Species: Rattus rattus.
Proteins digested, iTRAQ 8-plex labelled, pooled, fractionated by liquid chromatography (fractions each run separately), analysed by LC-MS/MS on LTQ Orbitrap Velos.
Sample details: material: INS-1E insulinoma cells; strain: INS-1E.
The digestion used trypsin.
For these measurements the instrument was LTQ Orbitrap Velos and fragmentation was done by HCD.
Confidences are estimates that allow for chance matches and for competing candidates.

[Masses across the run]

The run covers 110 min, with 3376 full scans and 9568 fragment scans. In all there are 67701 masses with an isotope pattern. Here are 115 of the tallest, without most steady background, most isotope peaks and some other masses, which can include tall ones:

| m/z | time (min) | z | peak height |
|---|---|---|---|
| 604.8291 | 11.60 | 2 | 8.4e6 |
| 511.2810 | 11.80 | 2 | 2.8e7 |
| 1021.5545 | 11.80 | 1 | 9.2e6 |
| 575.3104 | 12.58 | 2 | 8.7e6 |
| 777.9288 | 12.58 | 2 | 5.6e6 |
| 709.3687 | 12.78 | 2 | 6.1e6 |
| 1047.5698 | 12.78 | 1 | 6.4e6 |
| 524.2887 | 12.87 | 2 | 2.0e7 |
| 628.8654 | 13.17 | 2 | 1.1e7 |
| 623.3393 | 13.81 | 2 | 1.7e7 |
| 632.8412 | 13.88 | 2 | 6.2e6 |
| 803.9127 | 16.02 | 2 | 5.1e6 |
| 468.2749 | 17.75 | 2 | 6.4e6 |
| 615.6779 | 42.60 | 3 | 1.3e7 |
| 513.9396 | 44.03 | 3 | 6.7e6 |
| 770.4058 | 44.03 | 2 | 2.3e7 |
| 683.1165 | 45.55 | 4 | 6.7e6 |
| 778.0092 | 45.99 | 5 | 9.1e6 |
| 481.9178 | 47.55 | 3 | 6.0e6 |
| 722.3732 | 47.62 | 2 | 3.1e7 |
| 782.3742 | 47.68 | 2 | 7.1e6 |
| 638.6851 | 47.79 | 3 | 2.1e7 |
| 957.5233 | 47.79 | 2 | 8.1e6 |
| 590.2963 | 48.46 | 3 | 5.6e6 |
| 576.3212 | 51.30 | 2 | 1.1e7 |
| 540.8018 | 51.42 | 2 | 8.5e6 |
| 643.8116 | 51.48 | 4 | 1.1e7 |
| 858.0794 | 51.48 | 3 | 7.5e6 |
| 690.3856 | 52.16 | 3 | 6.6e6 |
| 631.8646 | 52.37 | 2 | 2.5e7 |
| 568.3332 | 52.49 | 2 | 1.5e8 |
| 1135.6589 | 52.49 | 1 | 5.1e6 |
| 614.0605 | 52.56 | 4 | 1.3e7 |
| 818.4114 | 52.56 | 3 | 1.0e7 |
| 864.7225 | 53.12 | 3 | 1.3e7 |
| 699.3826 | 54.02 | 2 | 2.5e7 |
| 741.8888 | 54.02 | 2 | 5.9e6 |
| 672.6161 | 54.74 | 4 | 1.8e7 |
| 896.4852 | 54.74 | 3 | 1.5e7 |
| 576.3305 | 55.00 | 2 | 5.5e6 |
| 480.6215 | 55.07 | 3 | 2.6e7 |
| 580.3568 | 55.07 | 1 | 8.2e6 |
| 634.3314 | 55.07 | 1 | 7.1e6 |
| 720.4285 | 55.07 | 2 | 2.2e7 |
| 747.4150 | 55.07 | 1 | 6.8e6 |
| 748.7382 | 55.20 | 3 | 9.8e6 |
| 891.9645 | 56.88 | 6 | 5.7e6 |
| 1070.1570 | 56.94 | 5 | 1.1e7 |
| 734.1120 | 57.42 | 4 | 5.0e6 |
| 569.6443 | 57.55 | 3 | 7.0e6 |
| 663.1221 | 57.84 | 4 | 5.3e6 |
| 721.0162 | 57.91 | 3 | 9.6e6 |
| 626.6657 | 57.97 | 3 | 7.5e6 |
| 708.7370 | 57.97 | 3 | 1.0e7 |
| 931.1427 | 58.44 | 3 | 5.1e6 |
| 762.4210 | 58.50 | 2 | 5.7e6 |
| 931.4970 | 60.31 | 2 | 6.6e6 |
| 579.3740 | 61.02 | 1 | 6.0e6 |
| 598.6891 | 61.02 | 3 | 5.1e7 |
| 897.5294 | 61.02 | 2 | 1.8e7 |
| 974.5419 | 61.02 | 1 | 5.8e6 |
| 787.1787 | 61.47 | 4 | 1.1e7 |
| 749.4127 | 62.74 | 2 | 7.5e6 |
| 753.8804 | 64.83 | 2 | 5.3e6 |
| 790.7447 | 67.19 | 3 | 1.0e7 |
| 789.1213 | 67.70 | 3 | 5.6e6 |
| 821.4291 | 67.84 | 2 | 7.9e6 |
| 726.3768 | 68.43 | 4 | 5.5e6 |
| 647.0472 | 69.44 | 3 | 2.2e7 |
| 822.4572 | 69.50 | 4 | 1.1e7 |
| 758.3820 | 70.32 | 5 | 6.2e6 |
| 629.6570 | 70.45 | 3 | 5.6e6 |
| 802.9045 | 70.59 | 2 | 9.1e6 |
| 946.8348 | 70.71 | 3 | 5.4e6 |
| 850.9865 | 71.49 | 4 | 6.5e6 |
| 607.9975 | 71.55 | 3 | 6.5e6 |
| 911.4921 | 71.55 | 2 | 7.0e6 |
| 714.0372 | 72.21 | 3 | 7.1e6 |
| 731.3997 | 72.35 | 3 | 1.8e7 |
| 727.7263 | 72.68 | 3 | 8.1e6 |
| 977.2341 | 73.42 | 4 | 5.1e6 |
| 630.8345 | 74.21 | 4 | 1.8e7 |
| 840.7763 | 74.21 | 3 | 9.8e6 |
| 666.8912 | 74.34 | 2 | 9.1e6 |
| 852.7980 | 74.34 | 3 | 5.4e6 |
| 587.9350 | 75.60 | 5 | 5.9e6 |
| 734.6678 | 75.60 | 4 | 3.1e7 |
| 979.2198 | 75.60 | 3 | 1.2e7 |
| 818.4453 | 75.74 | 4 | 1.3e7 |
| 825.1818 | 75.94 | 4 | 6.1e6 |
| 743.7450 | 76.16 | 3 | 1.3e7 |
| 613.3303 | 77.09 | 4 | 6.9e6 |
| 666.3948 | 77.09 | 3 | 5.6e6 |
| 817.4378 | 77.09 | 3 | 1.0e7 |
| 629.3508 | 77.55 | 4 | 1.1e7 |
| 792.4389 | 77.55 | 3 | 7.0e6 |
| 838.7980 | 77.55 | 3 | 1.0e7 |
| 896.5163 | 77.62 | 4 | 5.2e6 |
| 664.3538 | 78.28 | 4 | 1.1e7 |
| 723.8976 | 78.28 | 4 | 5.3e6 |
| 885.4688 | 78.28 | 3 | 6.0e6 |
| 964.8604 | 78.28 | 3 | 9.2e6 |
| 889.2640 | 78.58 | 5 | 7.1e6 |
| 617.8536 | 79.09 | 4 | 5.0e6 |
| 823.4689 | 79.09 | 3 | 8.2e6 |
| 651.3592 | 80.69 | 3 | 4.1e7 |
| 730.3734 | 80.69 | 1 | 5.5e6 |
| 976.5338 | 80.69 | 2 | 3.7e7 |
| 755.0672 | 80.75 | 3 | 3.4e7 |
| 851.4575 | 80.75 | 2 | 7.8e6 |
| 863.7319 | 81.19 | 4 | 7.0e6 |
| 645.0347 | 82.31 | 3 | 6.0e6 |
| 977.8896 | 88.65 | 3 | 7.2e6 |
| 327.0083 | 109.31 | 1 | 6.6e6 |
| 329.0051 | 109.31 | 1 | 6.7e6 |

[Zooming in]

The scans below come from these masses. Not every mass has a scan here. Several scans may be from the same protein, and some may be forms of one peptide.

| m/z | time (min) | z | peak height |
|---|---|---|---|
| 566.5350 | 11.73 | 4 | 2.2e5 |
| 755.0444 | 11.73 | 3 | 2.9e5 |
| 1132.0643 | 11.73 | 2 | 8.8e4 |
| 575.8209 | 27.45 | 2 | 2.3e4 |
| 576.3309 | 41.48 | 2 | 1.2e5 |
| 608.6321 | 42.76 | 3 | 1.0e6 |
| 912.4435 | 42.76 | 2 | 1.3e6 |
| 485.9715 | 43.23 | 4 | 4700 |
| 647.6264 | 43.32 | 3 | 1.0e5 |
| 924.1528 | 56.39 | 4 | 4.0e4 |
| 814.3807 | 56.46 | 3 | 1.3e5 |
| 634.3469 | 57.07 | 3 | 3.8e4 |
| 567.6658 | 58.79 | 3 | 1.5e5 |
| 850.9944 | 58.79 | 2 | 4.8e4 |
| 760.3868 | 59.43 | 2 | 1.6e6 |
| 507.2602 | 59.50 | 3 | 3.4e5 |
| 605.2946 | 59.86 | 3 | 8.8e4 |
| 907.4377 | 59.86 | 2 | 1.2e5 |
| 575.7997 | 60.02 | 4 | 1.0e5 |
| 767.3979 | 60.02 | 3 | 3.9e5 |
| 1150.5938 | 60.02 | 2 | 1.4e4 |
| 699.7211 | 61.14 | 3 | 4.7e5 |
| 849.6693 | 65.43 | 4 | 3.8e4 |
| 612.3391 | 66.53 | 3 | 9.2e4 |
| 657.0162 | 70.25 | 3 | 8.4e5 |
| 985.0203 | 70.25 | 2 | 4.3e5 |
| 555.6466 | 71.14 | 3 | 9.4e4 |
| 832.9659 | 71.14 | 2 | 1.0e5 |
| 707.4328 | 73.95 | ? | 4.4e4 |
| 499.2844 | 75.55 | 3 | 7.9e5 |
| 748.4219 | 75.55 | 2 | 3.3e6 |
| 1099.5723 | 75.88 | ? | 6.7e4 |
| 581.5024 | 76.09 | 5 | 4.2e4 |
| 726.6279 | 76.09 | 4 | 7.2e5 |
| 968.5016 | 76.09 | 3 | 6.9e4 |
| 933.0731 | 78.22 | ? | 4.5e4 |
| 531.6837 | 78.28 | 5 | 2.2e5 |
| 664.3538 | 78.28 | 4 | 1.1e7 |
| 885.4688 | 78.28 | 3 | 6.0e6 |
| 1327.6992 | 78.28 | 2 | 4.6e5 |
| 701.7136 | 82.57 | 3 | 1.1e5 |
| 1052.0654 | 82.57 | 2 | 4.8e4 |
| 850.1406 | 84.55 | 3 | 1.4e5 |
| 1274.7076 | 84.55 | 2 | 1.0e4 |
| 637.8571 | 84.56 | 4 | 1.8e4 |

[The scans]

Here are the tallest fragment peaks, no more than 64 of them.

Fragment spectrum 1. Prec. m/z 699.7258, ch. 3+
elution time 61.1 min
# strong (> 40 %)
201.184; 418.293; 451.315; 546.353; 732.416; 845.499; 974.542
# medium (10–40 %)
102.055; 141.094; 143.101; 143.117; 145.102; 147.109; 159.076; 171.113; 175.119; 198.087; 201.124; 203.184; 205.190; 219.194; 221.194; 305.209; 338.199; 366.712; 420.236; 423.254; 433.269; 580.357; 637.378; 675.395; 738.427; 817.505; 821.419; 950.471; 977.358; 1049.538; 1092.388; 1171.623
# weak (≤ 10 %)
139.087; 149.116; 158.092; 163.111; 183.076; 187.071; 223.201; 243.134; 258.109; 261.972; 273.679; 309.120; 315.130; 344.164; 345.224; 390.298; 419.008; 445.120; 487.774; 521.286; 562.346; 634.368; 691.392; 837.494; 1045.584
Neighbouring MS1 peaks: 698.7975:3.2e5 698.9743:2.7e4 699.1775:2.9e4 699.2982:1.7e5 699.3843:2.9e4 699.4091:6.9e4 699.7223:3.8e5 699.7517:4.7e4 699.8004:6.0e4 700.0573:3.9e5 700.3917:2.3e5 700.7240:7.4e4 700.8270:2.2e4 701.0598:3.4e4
Peptide: (+304.21)-LQEGLEAGSAVTGEK(+304.21) - 0.99
Identified fragments:
102.06 Imm-E
143.12 internal GL-CO
159.08 internal SA
171.11 internal GL
187.07 internal EG
201.12 internal VT
243.13 internal LE
258.11 internal QE
305.21 cleaved tag
315.13 internal QEG
390.30 a1
418.29 b1
451.32 y1
546.35 b2
562.35 y2-H2O
580.36 y2
637.38 y3
675.40 b3
732.42 b4
738.43 y4
817.51 a5
837.49 y5
845.50 b5
974.54 b6
1045.58 b7
1171.62 b9-H2O

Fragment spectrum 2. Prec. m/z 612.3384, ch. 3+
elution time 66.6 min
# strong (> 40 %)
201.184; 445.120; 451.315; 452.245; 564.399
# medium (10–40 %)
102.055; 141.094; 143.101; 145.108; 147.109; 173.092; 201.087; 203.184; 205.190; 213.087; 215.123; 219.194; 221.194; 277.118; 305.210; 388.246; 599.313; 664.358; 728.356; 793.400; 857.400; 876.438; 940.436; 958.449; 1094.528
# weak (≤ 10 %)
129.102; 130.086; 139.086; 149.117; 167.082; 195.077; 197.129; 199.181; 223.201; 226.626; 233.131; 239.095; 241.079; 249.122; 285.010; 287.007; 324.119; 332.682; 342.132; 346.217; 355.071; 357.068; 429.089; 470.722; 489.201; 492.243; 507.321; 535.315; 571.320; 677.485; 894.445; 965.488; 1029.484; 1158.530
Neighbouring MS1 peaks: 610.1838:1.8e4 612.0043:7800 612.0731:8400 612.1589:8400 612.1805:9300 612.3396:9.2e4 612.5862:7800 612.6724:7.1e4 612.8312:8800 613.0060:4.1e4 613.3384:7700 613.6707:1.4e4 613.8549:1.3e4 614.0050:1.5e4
Peptide: (+304.21)-M(+15.99)FEETAELLK(+304.21) - 0.99
Identified fragments:
102.06 Imm-E
305.21 cleaved tag
451.32 y1
452.25 b1
535.32 b2-CH4SO
564.40 y2
571.32 a2
599.31 b2
664.36 b3-CH4SO
677.49 y3
728.36 b3
793.40 b4-CH4SO
857.40 b4
894.45 b5-CH4SO
940.44 b5-H2O
958.45 b5
965.49 b6-CH4SO
1029.48 b6
1094.53 b7-CH4SO
1158.53 b7

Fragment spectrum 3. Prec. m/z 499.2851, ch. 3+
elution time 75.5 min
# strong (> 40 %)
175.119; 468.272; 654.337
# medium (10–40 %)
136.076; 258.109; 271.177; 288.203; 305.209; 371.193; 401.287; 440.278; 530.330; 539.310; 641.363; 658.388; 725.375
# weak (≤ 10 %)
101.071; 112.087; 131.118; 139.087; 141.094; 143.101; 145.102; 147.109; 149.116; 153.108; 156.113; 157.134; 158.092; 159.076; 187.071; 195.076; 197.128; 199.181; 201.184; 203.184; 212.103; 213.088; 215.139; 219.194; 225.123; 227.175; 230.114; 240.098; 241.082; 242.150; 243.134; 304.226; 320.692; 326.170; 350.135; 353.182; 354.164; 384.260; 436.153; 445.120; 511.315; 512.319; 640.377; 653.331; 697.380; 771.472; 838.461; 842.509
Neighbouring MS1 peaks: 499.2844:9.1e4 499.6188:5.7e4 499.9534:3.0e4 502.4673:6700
Peptide: (+304.21)-YADALQEIIR - 0.99
Identified fragments:
101.07 Imm-Q
112.09 Imm-R-NH3
136.08 Imm-Y
158.09 y1-NH3
159.08 internal AD-CO
175.12 y1
187.07 internal AD
199.18 internal II-CO
215.14 internal EI-CO
225.12 internal EI-H2O
227.18 internal II
230.11 internal QE-CO
240.10 internal QE-H2O
242.15 internal LQ
243.13 internal EI
258.11 internal QE
271.18 y2-NH3
288.20 y2
305.21 cleaved tag
320.69 y5-H2O^2
353.18 internal LQE-H2O
371.19 internal LQE
384.26 y3-NH3
401.29 y3
440.28 a1
468.27 b1
511.32 a2
512.32 y4-H2O
530.33 y4
539.31 b2
640.38 y5-H2O
641.36 y5-NH3
654.34 b3
658.39 y5
697.38 a4
725.38 b4
771.47 y6
838.46 b5
842.51 y7

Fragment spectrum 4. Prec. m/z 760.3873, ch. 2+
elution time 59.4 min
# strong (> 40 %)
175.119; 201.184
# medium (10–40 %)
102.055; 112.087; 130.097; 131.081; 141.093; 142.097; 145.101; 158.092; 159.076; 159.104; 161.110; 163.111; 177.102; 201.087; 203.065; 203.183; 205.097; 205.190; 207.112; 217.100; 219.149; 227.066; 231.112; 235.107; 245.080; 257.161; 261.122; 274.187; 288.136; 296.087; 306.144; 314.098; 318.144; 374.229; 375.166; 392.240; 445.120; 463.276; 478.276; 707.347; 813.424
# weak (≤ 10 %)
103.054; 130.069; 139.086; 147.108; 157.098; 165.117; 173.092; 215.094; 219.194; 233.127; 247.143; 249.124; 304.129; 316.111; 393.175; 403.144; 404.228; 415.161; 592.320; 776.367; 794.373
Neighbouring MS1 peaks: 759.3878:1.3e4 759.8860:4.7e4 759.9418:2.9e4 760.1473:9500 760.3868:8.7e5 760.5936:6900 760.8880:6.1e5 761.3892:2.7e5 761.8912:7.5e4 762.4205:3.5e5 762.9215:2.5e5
Peptide: (+304.21)-SAEDSFTGFVR - 0.99
Identified fragments:
102.06 Imm-E
112.09 Imm-R-NH3
158.09 y1-NH3
175.12 y1
257.16 y2-NH3
274.19 y2
288.14 internal FTG-H2O
306.14 internal FTG
316.11 internal AED
392.24 b1
393.18 internal SFTG
403.14 internal AEDS
404.23 y3-NH3
463.28 b2
478.28 y4
592.32 b3
707.35 b4
776.37 b5-H2O
794.37 b5
813.42 y7

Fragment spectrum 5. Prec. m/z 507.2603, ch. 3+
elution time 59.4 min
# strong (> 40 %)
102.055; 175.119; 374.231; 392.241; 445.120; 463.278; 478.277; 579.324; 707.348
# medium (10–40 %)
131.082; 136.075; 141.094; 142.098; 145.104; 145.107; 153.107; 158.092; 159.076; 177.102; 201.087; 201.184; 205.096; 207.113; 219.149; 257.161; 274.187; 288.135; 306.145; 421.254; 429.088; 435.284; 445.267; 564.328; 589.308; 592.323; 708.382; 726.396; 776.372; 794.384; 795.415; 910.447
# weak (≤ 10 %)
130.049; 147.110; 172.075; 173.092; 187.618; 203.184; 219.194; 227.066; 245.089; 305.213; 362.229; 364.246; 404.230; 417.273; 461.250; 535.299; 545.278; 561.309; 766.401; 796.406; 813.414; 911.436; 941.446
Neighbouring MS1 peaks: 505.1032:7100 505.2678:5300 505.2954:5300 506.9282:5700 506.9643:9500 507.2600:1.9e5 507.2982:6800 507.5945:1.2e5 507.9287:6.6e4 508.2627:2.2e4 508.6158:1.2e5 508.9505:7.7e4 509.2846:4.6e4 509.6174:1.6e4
Same neutral mass as scan 4, in a different charge state and at about the same time. Shared peaks include that scan's b2, b3, b4, b5, y1, y2, y4 and y7.
Peptide: (+304.21)-SAEDSFTGFVR - 0.99
Identified fragments:
102.06 Imm-E
131.08 internal TG-CO
158.09 y1-NH3
159.08 internal TG
173.09 internal AE-CO
175.12 y1
177.10 internal GF-CO
201.09 internal AE
205.10 internal GF
257.16 y2-NH3
274.19 y2
288.14 internal FTG-H2O
305.21 cleaved tag
306.15 internal FTG
364.25 a1
392.24 b1
404.23 y3-NH3
421.25 y3
435.28 a2
445.27 b2-H2O
461.25 y4-NH3
463.28 b2
478.28 y4
561.31 y5-H2O
564.33 a3
579.32 y5
592.32 b3
707.35 b4
708.38 y6-H2O
726.40 y6
776.37 b5-H2O
794.38 b5
795.42 y7-H2O
796.41 y7-NH3
813.41 y7
910.45 y8-H2O
911.44 y8-NH3
941.45 b6

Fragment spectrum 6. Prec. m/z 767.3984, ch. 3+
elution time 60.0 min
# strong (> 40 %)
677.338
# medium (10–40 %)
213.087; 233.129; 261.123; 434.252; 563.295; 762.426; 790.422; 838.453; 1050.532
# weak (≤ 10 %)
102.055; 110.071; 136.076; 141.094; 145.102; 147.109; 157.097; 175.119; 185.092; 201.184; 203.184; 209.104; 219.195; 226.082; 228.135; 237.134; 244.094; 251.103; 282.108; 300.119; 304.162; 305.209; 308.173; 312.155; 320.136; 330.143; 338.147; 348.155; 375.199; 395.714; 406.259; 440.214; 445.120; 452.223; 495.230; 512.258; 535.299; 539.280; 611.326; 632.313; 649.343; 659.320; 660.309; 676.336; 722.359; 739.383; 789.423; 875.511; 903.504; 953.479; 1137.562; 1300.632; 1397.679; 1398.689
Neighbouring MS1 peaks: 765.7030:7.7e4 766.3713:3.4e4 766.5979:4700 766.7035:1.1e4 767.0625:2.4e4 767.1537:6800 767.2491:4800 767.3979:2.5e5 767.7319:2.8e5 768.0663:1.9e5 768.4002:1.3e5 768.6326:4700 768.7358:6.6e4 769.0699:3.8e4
Peptide: (+304.21)-EENLIPYSPDVQVHAER - 0.99
Identified fragments:
102.06 Imm-E
110.07 Imm-H
136.08 Imm-Y
157.10 internal SP-CO
175.12 y1
185.09 internal SP
209.10 internal HA
213.09 internal PD
226.08 internal EN-H2O
228.14 internal NL
233.13 internal PY-CO
237.13 internal VH
244.09 internal EN
251.10 internal YS
261.12 internal PY
282.11 internal SPD-H2O
300.12 internal SPD
304.16 y2
305.21 cleaved tag
308.17 internal VHA
312.16 internal PDV
320.14 internal HAE-H2O
330.14 internal PYS-H2O
338.15 internal HAE
348.16 internal PYS
375.20 y3
406.26 a1
434.25 b1
440.21 internal PDVQ
495.23 y4-NH3
512.26 y4
535.30 a2
539.28 internal PDVQV
563.30 b2
611.33 y5
649.34 a3
660.31 b3-NH3
676.34 internal PDVQVH
677.34 b3
722.36 y6-NH3
739.38 y6
762.43 a4
790.42 b4
838.45 y7
875.51 a5
903.50 b5
953.48 y8
1050.53 y9
1137.56 y10
1300.63 y11
1397.68 y12
1398.69 y12 13C

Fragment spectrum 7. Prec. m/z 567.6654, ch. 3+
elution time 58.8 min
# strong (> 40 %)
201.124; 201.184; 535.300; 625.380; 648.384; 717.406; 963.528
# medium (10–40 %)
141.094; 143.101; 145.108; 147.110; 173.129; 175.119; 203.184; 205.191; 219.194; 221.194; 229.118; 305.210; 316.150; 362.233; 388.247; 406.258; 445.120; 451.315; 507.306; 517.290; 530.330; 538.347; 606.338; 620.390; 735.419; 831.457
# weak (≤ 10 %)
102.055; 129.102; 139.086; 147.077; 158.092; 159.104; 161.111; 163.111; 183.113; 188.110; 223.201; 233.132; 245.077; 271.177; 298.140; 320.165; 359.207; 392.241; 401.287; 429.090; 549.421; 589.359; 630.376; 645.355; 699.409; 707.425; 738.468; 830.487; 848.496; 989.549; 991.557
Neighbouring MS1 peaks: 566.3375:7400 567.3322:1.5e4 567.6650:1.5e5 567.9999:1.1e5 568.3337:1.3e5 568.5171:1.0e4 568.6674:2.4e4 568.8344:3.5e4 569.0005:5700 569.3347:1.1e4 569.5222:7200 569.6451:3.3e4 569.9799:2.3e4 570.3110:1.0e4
Peptide: (+304.21)-TELSIDISSK(+304.21) - 0.99
Identified fragments:
102.06 Imm-E
173.13 internal LS-CO
183.11 internal LS-H2O
201.12 internal LS
229.12 internal ID
298.14 internal SID-H2O
305.21 cleaved tag
316.15 internal SID
406.26 b1
451.32 y1
507.31 a2
517.29 b2-H2O
535.30 b2
538.35 y2
620.39 a3
625.38 y3
630.38 b3-H2O
648.38 b3
707.43 a4
717.41 b4-H2O
735.42 b4
738.47 y4
830.49 b5-H2O
848.50 b5
963.53 b6

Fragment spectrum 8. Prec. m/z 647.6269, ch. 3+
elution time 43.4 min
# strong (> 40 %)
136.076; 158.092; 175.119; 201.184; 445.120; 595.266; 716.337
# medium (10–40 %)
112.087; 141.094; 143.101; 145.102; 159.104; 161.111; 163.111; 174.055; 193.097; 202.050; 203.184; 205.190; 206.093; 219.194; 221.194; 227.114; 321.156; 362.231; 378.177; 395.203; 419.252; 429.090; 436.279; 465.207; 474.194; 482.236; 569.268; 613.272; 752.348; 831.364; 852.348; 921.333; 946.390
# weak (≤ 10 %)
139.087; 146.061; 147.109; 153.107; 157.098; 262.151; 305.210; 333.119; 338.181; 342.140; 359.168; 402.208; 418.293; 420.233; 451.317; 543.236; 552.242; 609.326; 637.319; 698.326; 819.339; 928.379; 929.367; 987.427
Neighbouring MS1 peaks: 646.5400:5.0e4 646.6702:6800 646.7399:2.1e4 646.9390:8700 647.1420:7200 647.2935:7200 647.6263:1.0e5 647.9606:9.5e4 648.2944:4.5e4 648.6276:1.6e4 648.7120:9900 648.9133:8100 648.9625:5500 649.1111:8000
Peptide: (+304.21)-GGW(+31.99)DSRDDFSSGYR - 0.90
Identified fragments:
112.09 Imm-R-NH3
136.08 Imm-Y
158.09 y1-NH3
175.12 y1
305.21 cleaved tag
321.16 y2-NH3
338.18 y2
359.17 internal DSR
362.23 b1
378.18 y3-NH3
395.20 y3
419.25 b2
465.21 y4-NH3
474.19 internal DSRD
482.24 y4
543.24 y9-NH3^2
552.24 y5-NH3
569.27 y5
595.27 y10^2
609.33 a3
613.27 b8^2
637.32 b3
698.33 y6-H2O
716.34 y6
752.35 b4
831.36 y7
928.38 y8-H2O
929.37 y8-NH3
946.39 y8

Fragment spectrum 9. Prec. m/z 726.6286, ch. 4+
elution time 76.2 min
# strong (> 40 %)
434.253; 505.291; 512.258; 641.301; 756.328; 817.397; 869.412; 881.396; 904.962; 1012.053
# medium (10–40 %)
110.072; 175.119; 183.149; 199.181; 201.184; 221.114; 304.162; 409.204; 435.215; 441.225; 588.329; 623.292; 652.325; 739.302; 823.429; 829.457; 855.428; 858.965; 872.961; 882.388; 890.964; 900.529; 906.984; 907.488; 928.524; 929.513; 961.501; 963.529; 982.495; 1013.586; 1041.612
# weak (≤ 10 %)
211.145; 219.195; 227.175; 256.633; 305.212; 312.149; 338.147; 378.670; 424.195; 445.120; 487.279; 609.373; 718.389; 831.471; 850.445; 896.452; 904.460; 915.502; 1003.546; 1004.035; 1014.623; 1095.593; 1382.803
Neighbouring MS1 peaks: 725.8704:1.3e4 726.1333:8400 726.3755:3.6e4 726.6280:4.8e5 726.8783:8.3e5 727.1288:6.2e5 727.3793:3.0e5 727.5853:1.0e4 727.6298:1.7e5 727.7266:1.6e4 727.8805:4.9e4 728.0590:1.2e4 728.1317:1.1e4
Peptide: (+304.21)-EAM(+15.99)NDPLLERYGVIILDEAHER - 0.99
Identified fragments:
110.07 Imm-H
175.12 y1
183.15 internal PL-CO
199.18 internal LL-CO
211.15 internal PL
221.11 y3^2
227.18 internal LL
256.63 y4^2
304.16 y2
305.21 cleaved tag
312.15 y5-H2O^2
338.15 internal EAH
378.67 y6^2
424.20 y3-NH3
434.25 b1
441.23 y3
487.28 b2-H2O
505.29 b2
512.26 y4
588.33 b3-CH4SO
609.37 internal PLLER
623.29 y5-H2O
641.30 y5
652.33 b3
739.30 y6-NH3
756.33 y6
817.40 b5-CH4SO
850.45 y14^2
855.43 b12^2
869.41 y7
881.40 b5
882.39 b5 13C
896.45 b13-NH3^2
904.96 b13^2
906.98 y15^2
907.49 y15^2 13C
961.50 b14^2
963.53 y16^2
982.50 y8
1003.55 y17-NH3^2
1004.04 y17-NH3^2 13C
1012.05 y17^2

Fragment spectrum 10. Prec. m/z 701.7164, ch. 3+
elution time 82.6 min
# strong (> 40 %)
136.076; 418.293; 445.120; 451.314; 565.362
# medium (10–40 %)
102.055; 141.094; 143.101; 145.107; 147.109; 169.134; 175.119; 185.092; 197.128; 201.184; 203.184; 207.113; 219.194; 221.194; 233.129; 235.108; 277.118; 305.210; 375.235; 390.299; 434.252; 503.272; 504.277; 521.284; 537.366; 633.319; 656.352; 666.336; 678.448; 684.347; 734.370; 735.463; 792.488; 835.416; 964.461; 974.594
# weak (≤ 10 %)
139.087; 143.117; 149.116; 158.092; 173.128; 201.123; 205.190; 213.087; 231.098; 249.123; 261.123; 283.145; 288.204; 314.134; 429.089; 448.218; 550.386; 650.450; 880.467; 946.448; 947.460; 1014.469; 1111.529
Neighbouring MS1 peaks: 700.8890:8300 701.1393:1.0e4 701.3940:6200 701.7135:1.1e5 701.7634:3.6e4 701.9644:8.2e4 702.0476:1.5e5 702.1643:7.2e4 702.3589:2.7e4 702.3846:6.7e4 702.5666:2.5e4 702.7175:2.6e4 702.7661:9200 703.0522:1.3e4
Peptide: (+304.21)-LFIGGLSFETTEESLR - 0.90
Identified fragments:
102.06 Imm-E
158.09 y1-NH3
173.13 internal LS-CO
175.12 y1
201.12 internal LS
207.11 internal SF-CO
213.09 internal ET-H2O
231.10 internal ET
235.11 internal SF
249.12 internal FE-CO
277.12 internal FE
288.20 y2
305.21 cleaved tag
375.24 y3
390.30 a1
418.29 b1
504.28 y4
537.37 a2
565.36 b2
633.32 y5
650.45 a3
678.45 b3
734.37 y6
735.46 b4
792.49 b5
835.42 y7
946.45 y8-H2O
964.46 y8
974.59 b7-H2O
1111.53 y9

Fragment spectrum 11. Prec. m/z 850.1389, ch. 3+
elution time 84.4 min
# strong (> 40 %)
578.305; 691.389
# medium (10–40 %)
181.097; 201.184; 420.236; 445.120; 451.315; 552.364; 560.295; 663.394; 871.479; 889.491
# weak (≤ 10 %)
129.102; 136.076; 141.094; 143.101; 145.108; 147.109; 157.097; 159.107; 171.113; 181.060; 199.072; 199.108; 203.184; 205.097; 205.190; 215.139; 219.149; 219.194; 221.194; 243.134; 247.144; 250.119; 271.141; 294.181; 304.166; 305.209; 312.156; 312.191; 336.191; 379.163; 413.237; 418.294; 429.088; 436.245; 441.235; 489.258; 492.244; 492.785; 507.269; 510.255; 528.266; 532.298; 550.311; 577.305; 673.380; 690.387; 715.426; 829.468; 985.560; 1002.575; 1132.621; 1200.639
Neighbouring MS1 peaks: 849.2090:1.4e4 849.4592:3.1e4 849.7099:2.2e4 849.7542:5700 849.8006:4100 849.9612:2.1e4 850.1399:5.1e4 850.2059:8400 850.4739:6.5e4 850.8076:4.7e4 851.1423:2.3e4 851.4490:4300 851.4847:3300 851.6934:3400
Peptide: (+304.21)-DSAIPTLESVVFGVNYTK(+304.21) - 0.99
Identified fragments:
129.10 internal GV-CO
136.08 Imm-Y
157.10 internal GV
171.11 internal PT-CO
181.10 internal PT-H2O
199.11 internal PT
205.10 internal FG
215.14 internal TL
219.15 internal VF-CO
243.13 internal LE
247.14 internal VF
271.14 internal GVN
294.18 internal IPT-H2O
304.17 internal VFG
305.21 cleaved tag
312.19 internal IPT
379.16 internal NYT
420.24 b1
441.24 internal PTLE
451.32 y1
489.26 b2-H2O
507.27 b2
528.27 internal PTLES
550.31 a3
552.36 y2
560.30 b3-H2O
578.31 b3
663.39 a4
673.38 b4-H2O
691.39 b4
715.43 y3
829.47 y4
871.48 b6-H2O
889.49 b6
985.56 y6
1002.58 b7
1132.62 y7
1200.64 b9-H2O

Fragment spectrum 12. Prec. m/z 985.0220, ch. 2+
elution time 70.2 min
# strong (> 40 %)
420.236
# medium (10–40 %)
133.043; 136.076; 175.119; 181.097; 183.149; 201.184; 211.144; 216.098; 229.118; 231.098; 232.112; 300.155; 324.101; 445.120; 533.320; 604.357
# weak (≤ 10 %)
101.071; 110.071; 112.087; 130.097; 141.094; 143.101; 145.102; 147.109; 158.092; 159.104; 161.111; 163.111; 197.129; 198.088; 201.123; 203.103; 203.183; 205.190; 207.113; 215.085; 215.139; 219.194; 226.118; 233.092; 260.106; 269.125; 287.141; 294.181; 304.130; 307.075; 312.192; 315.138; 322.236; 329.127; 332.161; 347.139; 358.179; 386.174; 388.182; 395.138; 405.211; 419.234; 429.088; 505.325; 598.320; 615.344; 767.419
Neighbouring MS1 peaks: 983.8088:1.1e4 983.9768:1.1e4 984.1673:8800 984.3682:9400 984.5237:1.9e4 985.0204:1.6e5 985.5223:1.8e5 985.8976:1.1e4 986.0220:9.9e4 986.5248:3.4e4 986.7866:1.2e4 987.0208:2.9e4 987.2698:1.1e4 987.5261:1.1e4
Peptide: (+304.21)-DLAYC(+57.02)VSQLPLTER - 0.99
Identified fragments:
101.07 Imm-Q
112.09 Imm-R-NH3
133.04 Imm-C(cam)
136.08 Imm-Y
158.09 y1-NH3
175.12 y1
294.18 internal PLT-H2O
312.19 internal PLT
329.13 internal C(+57.02)VS-H2O
347.14 internal C(+57.02)VS
388.18 y3-NH3
395.14 internal AYC(+57.02)
405.21 y3
420.24 b1
505.33 a2
533.32 b2
598.32 y5-NH3
604.36 b3
615.34 y5
767.42 b4

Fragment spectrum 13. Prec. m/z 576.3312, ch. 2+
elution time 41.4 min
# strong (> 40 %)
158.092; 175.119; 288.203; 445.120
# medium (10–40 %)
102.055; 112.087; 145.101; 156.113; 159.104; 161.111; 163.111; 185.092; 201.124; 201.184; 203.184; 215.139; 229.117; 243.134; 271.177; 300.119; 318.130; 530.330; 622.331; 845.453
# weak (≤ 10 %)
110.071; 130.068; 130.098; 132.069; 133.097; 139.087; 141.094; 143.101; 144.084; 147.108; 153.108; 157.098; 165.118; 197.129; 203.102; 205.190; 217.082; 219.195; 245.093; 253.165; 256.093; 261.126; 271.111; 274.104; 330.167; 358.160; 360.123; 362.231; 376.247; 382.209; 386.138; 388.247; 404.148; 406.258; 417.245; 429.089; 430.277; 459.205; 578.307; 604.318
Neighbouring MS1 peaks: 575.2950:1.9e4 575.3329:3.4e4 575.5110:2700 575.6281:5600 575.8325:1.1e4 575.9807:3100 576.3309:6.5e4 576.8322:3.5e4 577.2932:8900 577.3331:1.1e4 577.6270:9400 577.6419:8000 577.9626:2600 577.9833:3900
Peptide: (+304.21)-TTDLEIR - 0.99
Identified fragments:
102.06 Imm-E
112.09 Imm-R-NH3
158.09 y1-NH3
175.12 y1
271.18 y2-NH3
288.20 y2
330.17 internal TDL
358.16 internal DLE
406.26 b1
417.25 y3
459.21 internal TDLE
530.33 y4
604.32 b3-H2O
622.33 b3

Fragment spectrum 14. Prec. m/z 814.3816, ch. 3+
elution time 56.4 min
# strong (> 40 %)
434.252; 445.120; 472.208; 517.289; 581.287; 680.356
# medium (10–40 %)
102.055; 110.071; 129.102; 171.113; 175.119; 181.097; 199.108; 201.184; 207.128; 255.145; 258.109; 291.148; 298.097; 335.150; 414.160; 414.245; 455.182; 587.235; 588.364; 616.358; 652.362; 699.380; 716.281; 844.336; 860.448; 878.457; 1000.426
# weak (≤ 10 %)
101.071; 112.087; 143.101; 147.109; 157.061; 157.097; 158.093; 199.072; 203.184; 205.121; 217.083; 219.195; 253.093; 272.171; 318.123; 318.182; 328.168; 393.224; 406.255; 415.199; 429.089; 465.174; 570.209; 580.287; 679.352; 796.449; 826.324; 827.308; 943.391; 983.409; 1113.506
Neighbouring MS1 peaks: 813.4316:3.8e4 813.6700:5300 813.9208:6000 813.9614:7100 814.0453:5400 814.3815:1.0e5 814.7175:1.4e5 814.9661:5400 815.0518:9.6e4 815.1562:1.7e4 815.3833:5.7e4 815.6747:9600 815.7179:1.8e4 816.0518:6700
Peptide: (+304.21)-EM(+15.99)VPTFSSEIGVQEDHC(+57.02)R - 0.99
Identified fragments:
101.07 Imm-Q
102.06 Imm-E
110.07 Imm-H
112.09 Imm-R-NH3
129.10 internal GV-CO
157.10 internal GV
158.09 y1-NH3
171.11 internal IG
175.12 y1
181.10 internal PT-H2O
199.07 internal SE-H2O
199.11 internal PT
217.08 internal SE
253.09 internal DH
258.11 internal QE
298.10 internal HC(+57.02)
318.12 y2-NH3
335.15 y2
406.26 a1
414.16 y6-NH3^2
434.25 b1
455.18 y3-NH3
472.21 y3
517.29 b2-CH4SO
570.21 y4-NH3
581.29 b2
587.24 y4
616.36 b3-CH4SO
652.36 a3
680.36 b3
716.28 y5
826.32 y6-H2O
827.31 y6-NH3
844.34 y6
860.45 b5-H2O
878.46 b5
943.39 y7
983.41 y8-NH3
1000.43 y8
1113.51 y9

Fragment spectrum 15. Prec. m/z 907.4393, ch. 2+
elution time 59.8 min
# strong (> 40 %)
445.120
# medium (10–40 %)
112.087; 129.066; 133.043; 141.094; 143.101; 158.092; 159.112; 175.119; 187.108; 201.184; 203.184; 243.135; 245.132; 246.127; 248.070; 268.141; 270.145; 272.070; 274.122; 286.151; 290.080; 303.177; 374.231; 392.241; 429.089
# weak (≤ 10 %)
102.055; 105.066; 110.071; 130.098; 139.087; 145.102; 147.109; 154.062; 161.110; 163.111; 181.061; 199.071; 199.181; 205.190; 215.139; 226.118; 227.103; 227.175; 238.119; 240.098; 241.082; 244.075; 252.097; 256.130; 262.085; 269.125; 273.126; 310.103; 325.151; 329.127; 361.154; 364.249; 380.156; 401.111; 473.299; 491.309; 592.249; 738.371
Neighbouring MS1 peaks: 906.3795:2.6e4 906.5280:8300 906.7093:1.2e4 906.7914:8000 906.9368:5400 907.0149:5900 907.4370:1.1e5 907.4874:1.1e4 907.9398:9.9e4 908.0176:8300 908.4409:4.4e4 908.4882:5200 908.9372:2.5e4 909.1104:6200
Peptide: (+304.21)-SVSC(+57.02)ILEEC(+57.02)EQR - 0.99
Identified fragments:
102.06 Imm-E
112.09 Imm-R-NH3
133.04 Imm-C(cam)
158.09 y1-NH3
175.12 y1
286.15 y2-NH3
303.18 y2
364.25 a1
392.24 b1
473.30 b2-H2O
491.31 b2
592.25 y4
738.37 b4

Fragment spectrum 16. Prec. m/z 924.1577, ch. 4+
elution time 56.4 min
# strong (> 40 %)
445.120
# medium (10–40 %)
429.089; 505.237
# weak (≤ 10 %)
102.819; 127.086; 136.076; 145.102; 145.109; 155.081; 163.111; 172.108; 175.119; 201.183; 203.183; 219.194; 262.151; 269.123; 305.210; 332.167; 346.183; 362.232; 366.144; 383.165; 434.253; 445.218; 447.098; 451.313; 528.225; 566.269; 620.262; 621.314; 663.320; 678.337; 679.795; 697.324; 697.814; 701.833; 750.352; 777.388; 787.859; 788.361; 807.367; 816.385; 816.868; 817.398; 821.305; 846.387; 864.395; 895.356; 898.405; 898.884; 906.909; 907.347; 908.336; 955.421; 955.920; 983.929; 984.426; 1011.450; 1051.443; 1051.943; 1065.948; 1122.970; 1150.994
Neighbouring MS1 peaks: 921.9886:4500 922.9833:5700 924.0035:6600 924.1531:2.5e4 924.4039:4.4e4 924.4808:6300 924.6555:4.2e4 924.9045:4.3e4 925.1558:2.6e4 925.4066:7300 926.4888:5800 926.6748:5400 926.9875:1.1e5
Peptide: (+304.21)-GGSDGYGSGRGFGDGYN(+0.98)GYGGGPGGGNFGGSPGYGGGR - 0.60; (+304.21)-GGSDGYGSGRGFGDGYNGYGGGPGGGNFGGSPGYGGGR picked at isotope +1 - 0.30
The 1 Da shift has two readings: isotope or deamidation.
Identified fragments under the best match:
136.08 Imm-Y
175.12 y1
269.12 internal GGGP
305.21 cleaved tag
332.17 y7^2
346.18 y4
362.23 b1
383.17 internal PGGGN
566.27 y6
621.31 b4
663.32 y7
678.34 b5
697.32 y16^2
697.81 y16^2 13C
701.83 b12^2
750.35 y8
787.86 b14^2
788.36 b14^2 13C
807.37 y9
816.39 b15^2
846.39 y10-H2O
864.40 y10
898.41 b7
955.42 b17^2
955.92 b17^2 13C
983.93 b18^2
984.43 b18^2 13C
1011.45 y11
1051.44 y24-H2O^2
1051.94 y24-NH3^2
1150.99 b22^2

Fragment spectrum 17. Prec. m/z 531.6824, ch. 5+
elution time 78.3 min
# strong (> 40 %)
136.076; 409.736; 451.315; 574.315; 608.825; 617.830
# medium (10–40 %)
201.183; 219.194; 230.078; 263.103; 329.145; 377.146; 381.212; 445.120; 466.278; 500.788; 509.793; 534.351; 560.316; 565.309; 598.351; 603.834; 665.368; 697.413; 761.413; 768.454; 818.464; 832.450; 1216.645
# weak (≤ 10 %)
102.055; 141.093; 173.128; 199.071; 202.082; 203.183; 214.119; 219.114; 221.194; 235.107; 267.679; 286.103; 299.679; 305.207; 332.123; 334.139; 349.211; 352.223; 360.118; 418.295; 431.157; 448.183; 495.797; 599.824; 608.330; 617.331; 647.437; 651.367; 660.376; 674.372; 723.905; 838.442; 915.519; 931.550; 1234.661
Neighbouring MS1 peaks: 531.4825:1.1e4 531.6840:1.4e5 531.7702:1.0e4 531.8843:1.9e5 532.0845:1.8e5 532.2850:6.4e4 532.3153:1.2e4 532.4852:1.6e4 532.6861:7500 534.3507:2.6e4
Peptide: (+304.21)-RLEDLSESIVNDFAYM(+15.99)K(+304.21) - 0.99
Identified fragments:
102.06 Imm-E
136.08 Imm-Y
202.08 internal ND-CO
214.12 internal VN
219.11 internal FA
230.08 internal ND
235.11 internal AY
263.10 internal DF
267.68 y2-CH4SO^2
299.68 y2^2
305.21 cleaved tag
329.15 internal VND
334.14 internal DFA
349.21 y3-CH4SO^2
352.22 b3^2
377.15 internal NDF
381.21 y3^2
409.74 b4^2
448.18 internal NDFA
451.32 y1
466.28 b5^2
500.79 b6-H2O^2
509.79 b6^2
534.35 y2-CH4SO
565.31 b7-H2O^2
574.32 b7^2
598.35 y2
608.83 b8-H2O^2
617.83 b8^2
665.37 b9-H2O^2
674.37 b9^2
697.41 y3-CH4SO
723.91 b10^2
761.41 y3
768.45 y4-CH4SO
818.46 b4
832.45 y4
838.44 b12^2
915.52 y5-CH4SO
931.55 b5
1216.65 b8-H2O
1234.66 b8

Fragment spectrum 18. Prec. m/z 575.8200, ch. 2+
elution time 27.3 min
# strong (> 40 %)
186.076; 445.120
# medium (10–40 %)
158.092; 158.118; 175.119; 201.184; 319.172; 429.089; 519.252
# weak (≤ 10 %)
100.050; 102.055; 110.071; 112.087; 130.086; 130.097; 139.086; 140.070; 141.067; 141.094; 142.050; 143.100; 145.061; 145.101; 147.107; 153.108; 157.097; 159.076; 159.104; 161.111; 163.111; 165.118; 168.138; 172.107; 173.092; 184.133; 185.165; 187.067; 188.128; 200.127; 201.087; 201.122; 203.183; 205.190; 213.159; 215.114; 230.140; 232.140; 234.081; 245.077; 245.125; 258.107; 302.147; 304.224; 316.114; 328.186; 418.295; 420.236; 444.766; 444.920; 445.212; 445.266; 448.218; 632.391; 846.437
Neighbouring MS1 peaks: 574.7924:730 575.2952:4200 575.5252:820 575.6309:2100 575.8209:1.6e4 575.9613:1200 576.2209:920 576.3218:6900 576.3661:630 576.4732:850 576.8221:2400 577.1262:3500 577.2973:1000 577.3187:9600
Peptide: (+304.21)-LVDAESGR - 0.99
Identified fragments:
102.06 Imm-E
112.09 Imm-R-NH3
158.09 y1-NH3
175.12 y1
215.11 y2-NH3
232.14 y2
302.15 y3-NH3
316.11 internal DAE
319.17 y3
418.30 b1
448.22 y4
519.25 y5
632.39 b3

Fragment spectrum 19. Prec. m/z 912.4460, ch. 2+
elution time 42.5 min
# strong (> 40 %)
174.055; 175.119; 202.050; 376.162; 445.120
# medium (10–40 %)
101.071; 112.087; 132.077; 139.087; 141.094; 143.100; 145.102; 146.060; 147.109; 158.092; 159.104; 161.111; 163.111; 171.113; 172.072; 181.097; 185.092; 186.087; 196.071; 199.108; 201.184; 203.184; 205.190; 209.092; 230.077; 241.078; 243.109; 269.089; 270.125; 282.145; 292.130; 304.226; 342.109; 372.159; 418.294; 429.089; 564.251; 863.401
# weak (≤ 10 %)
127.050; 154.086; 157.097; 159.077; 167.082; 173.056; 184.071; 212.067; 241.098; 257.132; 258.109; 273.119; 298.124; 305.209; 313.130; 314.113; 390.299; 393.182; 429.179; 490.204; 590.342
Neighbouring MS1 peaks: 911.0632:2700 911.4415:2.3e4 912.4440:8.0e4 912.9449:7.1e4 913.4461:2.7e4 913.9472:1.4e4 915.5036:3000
Peptide: (+304.21)-IGDGGQEPTTGNW(+31.99)R - 0.40
Identified fragments:
101.07 Imm-Q
112.09 Imm-R-NH3
158.09 y1-NH3
175.12 y1
305.21 cleaved tag
376.16 y2-NH3
390.30 a1
393.18 y2
418.29 b1
490.20 y3-NH3
564.25 y4
590.34 b3
863.40 y7

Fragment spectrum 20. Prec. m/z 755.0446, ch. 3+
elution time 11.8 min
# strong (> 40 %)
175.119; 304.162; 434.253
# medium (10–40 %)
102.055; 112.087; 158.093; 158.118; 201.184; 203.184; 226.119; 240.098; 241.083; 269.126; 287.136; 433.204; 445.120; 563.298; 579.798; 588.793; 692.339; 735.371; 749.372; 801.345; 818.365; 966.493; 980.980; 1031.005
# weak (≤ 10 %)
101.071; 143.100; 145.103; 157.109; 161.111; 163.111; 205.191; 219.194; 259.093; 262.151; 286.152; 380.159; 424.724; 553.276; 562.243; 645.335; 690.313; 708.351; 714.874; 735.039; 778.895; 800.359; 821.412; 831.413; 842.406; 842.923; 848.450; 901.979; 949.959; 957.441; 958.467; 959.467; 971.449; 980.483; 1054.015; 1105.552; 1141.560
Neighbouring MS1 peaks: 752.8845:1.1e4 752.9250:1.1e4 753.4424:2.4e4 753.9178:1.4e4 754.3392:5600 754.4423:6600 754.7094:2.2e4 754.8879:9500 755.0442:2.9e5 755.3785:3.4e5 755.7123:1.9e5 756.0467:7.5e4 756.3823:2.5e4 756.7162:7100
Peptide: (+304.21)-EEERQEALRQQEEER - 0.99
Identified fragments:
101.07 Imm-Q
102.06 Imm-E
112.09 Imm-R-NH3
157.11 y1-H2O
158.09 y1-NH3
175.12 y1
241.08 internal EE-H2O
259.09 internal EE
286.15 y2-H2O
287.14 y2-NH3
304.16 y2
424.72 b4^2
433.20 y3
434.25 b1
553.28 b6^2
562.24 y4
563.30 b2
579.80 y9^2
588.79 b7^2
645.34 b8^2
690.31 y5
692.34 b3
708.35 y11^2
714.87 b9-NH3^2
749.37 p-NH3^3
778.90 b10-NH3^2
800.36 y6-H2O
801.35 y6-NH3
818.37 y6
831.41 b4-NH3
842.92 b11-NH3^2
848.45 b4
957.44 y7-NH3
959.47 b5-NH3
980.48 b13^2
980.98 b13^2 13C
1105.55 b6
1141.56 y9-NH3

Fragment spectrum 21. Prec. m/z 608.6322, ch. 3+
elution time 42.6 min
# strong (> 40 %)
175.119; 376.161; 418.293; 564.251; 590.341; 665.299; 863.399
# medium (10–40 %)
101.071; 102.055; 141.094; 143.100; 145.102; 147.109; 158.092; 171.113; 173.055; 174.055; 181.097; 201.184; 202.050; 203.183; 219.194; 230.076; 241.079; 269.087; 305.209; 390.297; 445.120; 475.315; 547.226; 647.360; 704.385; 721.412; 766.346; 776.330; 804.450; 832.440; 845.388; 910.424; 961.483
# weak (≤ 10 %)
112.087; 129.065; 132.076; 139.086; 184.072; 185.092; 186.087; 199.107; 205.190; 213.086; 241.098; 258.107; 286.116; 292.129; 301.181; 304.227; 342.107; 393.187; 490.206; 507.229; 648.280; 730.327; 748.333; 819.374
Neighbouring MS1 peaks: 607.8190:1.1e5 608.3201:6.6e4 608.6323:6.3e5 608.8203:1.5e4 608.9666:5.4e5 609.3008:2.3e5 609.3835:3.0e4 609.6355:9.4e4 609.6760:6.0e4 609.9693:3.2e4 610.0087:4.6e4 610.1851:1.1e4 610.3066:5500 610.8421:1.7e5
Peptide: (+304.21)-IGDGGQEPTTGNW(+31.99)R - 0.90
Identified fragments:
101.07 Imm-Q
102.06 Imm-E
112.09 Imm-R-NH3
158.09 y1-NH3
171.11 internal PT-CO
173.06 internal GD
175.12 y1
181.10 internal PT-H2O
186.09 internal GQ
199.11 internal PT
230.08 internal GDG
258.11 internal QE
305.21 cleaved tag
376.16 y2-NH3
390.30 a1
393.19 y2
418.29 b1
475.32 b2
490.21 y3-NH3
507.23 y3
547.23 y4-NH3
564.25 y4
590.34 b3
647.36 b4
648.28 y5-NH3
665.30 y5
704.39 b5
748.33 y6-H2O
766.35 y6
804.45 a6
832.44 b6
845.39 y7-H2O
863.40 y7
961.48 b7

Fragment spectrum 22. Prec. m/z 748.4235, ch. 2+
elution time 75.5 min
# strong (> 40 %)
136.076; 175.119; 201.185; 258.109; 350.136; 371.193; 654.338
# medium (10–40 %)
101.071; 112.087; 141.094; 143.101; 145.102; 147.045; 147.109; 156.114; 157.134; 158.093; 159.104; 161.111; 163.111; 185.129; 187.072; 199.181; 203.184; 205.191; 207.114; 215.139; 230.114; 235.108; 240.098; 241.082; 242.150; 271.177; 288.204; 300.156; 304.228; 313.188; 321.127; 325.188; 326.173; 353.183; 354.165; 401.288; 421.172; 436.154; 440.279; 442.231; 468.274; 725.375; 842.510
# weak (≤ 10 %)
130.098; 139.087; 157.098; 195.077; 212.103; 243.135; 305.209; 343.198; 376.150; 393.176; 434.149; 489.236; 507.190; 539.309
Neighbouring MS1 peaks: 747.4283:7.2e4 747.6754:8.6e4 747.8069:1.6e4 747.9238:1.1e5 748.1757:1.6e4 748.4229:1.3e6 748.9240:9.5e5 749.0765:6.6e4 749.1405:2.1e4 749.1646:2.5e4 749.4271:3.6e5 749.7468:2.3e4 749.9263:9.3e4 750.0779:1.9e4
The same neutral mass as scan 3, at another charge and at about the same time. Shared peaks include that scan's b1, b2, b3, b4, y1, y2, y3 and y7.
Peptide: (+304.21)-YADALQEIIR - 0.99
Identified fragments:
101.07 Imm-Q
112.09 Imm-R-NH3
136.08 Imm-Y
158.09 y1-NH3
175.12 y1
258.11 internal ADA
271.18 y2-NH3
288.20 y2
300.16 internal DAL
305.21 cleaved tag
313.19 internal ALQ
353.18 internal LQE-H2O
371.19 internal LQE
401.29 y3
440.28 a1
442.23 internal ALQE
468.27 b1
539.31 b2
654.34 b3
725.38 b4
842.51 y7

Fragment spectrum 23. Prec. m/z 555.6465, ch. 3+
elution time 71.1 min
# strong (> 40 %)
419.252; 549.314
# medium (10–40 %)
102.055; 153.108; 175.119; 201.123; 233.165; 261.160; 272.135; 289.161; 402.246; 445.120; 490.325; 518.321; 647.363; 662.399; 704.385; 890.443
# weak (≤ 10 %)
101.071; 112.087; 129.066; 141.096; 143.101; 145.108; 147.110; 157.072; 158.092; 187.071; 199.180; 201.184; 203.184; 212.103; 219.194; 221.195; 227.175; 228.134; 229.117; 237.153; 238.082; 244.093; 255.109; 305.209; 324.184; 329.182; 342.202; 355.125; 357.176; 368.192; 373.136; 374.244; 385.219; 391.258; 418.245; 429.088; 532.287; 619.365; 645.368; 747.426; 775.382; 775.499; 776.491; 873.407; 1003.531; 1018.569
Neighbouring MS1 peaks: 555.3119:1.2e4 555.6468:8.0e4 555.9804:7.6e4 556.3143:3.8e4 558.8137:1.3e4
Peptide: (+304.21)-NVEGADILFLNR - 0.99
Identified fragments:
101.07 internal GA-CO
102.06 Imm-E
112.09 Imm-R-NH3
129.07 internal GA
158.09 y1-NH3
175.12 y1
187.07 internal EG
199.18 internal IL-CO
201.12 internal VE-CO
227.18 internal IL
228.13 internal LN
229.12 internal VE
233.17 internal LF-CO
244.09 internal GAD
261.16 internal LF
272.14 y2-NH3
289.16 y2
305.21 cleaved tag
342.20 internal DIL
357.18 internal VEGA
373.14 internal EGAD
374.24 internal ILF
385.22 y3-NH3
391.26 a1
402.25 y3
419.25 b1
490.33 a2
518.32 b2
532.29 y4-NH3
549.31 y4
619.37 a3
645.37 y5-NH3
647.36 b3
662.40 y5
704.39 b4
890.44 b6
1003.53 b7
1018.57 y9

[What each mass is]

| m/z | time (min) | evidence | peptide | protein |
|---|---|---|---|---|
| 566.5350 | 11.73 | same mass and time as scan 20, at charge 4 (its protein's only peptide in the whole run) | (+304.21)-EEERQEALRQQEEER | Cplx2 (rests on one peptide) |
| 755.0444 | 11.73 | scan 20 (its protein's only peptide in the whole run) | (+304.21)-EEERQEALRQQEEER | Cplx2 (rests on one peptide) |
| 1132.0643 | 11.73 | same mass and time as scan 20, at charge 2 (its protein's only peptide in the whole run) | (+304.21)-EEERQEALRQQEEER | Cplx2 (rests on one peptide) |
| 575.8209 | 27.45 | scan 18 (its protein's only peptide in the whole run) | (+304.21)-LVDAESGR | Shroom2 (rests on one peptide) |
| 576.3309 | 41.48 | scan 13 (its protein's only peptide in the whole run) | (+304.21)-TTDLEIR | Ctnnd2 (rests on one peptide) |
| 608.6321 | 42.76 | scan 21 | (+304.21)-IGDGGQEPTTGNW(+31.99)R | Dnm1l |
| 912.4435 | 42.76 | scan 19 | (+304.21)-IGDGGQEPTTGNW(+31.99)R (only a guess) | Dnm1l, if the peptide is right |
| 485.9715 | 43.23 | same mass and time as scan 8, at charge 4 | (+304.21)-GGW(+31.99)DSRDDFSSGYR | Eif4h |
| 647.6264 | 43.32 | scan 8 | (+304.21)-GGW(+31.99)DSRDDFSSGYR | Eif4h |
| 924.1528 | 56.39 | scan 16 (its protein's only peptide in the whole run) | (+304.21)-GGSDGYGSGRGFGDGYN(+0.98)GYGGGPGGGNFGGSPGYGGGR (uncertain) | Hnrnpa2b1 (rests on one peptide) |
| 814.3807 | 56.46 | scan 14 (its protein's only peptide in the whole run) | (+304.21)-EM(+15.99)VPTFSSEIGVQEDHC(+57.02)R | Kif23 (rests on one peptide) |
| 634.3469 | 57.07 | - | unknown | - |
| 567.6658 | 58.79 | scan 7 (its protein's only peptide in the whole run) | (+304.21)-TELSIDISSK(+304.21) | Septin9 (rests on one peptide) |
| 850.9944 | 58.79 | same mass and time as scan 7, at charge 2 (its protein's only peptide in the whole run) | (+304.21)-TELSIDISSK(+304.21) | Septin9 (rests on one peptide) |
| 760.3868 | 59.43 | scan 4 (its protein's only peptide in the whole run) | (+304.21)-SAEDSFTGFVR | Llgl2 (rests on one peptide) |
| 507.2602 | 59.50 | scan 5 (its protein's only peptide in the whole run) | (+304.21)-SAEDSFTGFVR | Llgl2 (rests on one peptide) |
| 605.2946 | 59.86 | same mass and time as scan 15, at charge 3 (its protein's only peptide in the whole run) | (+304.21)-SVSC(+57.02)ILEEC(+57.02)EQR | Parp14 (rests on one peptide) |
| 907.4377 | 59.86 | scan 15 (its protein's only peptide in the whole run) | (+304.21)-SVSC(+57.02)ILEEC(+57.02)EQR | Parp14 (rests on one peptide) |
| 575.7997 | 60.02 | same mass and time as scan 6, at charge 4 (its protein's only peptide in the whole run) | (+304.21)-EENLIPYSPDVQVHAER | Emc1 (rests on one peptide) |
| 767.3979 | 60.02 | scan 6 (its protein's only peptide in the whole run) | (+304.21)-EENLIPYSPDVQVHAER | Emc1 (rests on one peptide) |
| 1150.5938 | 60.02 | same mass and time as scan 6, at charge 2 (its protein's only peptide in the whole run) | (+304.21)-EENLIPYSPDVQVHAER | Emc1 (rests on one peptide) |
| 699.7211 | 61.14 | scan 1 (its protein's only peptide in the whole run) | (+304.21)-LQEGLEAGSAVTGEK(+304.21) | Med24 (rests on one peptide) |
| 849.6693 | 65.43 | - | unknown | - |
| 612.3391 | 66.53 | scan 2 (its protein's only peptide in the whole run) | (+304.21)-M(+15.99)FEETAELLK(+304.21) | Cep44 (rests on one peptide) |
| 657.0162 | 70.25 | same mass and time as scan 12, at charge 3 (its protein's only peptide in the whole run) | (+304.21)-DLAYC(+57.02)VSQLPLTER | Ncapd2 (rests on one peptide) |
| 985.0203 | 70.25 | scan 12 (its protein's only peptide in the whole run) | (+304.21)-DLAYC(+57.02)VSQLPLTER | Ncapd2 (rests on one peptide) |
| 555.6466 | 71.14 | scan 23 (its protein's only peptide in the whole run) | (+304.21)-NVEGADILFLNR | Chd9 (rests on one peptide) |
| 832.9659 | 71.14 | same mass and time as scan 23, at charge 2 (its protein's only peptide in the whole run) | (+304.21)-NVEGADILFLNR | Chd9 (rests on one peptide) |
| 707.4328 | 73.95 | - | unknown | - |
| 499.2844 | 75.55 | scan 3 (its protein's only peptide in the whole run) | (+304.21)-YADALQEIIR | Sqor (rests on one peptide) |
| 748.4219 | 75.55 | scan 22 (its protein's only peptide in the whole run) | (+304.21)-YADALQEIIR | Sqor (rests on one peptide) |
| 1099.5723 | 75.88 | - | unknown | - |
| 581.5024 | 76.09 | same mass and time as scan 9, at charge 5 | (+304.21)-EAM(+15.99)NDPLLERYGVIILDEAHER | Dhx15 |
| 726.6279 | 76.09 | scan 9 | (+304.21)-EAM(+15.99)NDPLLERYGVIILDEAHER | Dhx15 |
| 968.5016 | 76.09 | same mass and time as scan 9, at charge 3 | (+304.21)-EAM(+15.99)NDPLLERYGVIILDEAHER | Dhx15 |
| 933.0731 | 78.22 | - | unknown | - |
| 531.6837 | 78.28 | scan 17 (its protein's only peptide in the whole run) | (+304.21)-RLEDLSESIVNDFAYM(+15.99)K(+304.21) | Tmed10 (rests on one peptide) |
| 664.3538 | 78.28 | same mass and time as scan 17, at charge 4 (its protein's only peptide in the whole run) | (+304.21)-RLEDLSESIVNDFAYM(+15.99)K(+304.21) | Tmed10 (rests on one peptide) |
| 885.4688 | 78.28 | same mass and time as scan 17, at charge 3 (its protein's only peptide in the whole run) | (+304.21)-RLEDLSESIVNDFAYM(+15.99)K(+304.21) | Tmed10 (rests on one peptide) |
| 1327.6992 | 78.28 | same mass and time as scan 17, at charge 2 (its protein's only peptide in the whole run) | (+304.21)-RLEDLSESIVNDFAYM(+15.99)K(+304.21) | Tmed10 (rests on one peptide) |
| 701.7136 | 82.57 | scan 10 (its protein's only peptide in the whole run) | (+304.21)-LFIGGLSFETTEESLR | Hnrnpa2b1 (rests on one peptide) |
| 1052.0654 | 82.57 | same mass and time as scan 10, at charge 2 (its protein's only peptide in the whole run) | (+304.21)-LFIGGLSFETTEESLR | Hnrnpa2b1 (rests on one peptide) |
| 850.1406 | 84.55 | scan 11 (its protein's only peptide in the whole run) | (+304.21)-DSAIPTLESVVFGVNYTK(+304.21) | Fam135a (rests on one peptide) |
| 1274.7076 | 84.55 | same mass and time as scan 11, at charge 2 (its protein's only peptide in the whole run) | (+304.21)-DSAIPTLESVVFGVNYTK(+304.21) | Fam135a (rests on one peptide) |
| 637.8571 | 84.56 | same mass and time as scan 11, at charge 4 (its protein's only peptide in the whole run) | (+304.21)-DSAIPTLESVVFGVNYTK(+304.21) | Fam135a (rests on one peptide) |

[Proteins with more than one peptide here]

- Scans 10 and 16: 2 peptides of Heterogeneous nuclear ribonucleoproteins A2/B1 (Hnrnpa2b1, A7VJC2, Rattus norvegicus). These scans cover residues 23-38 and 229-266 of its 353 residues.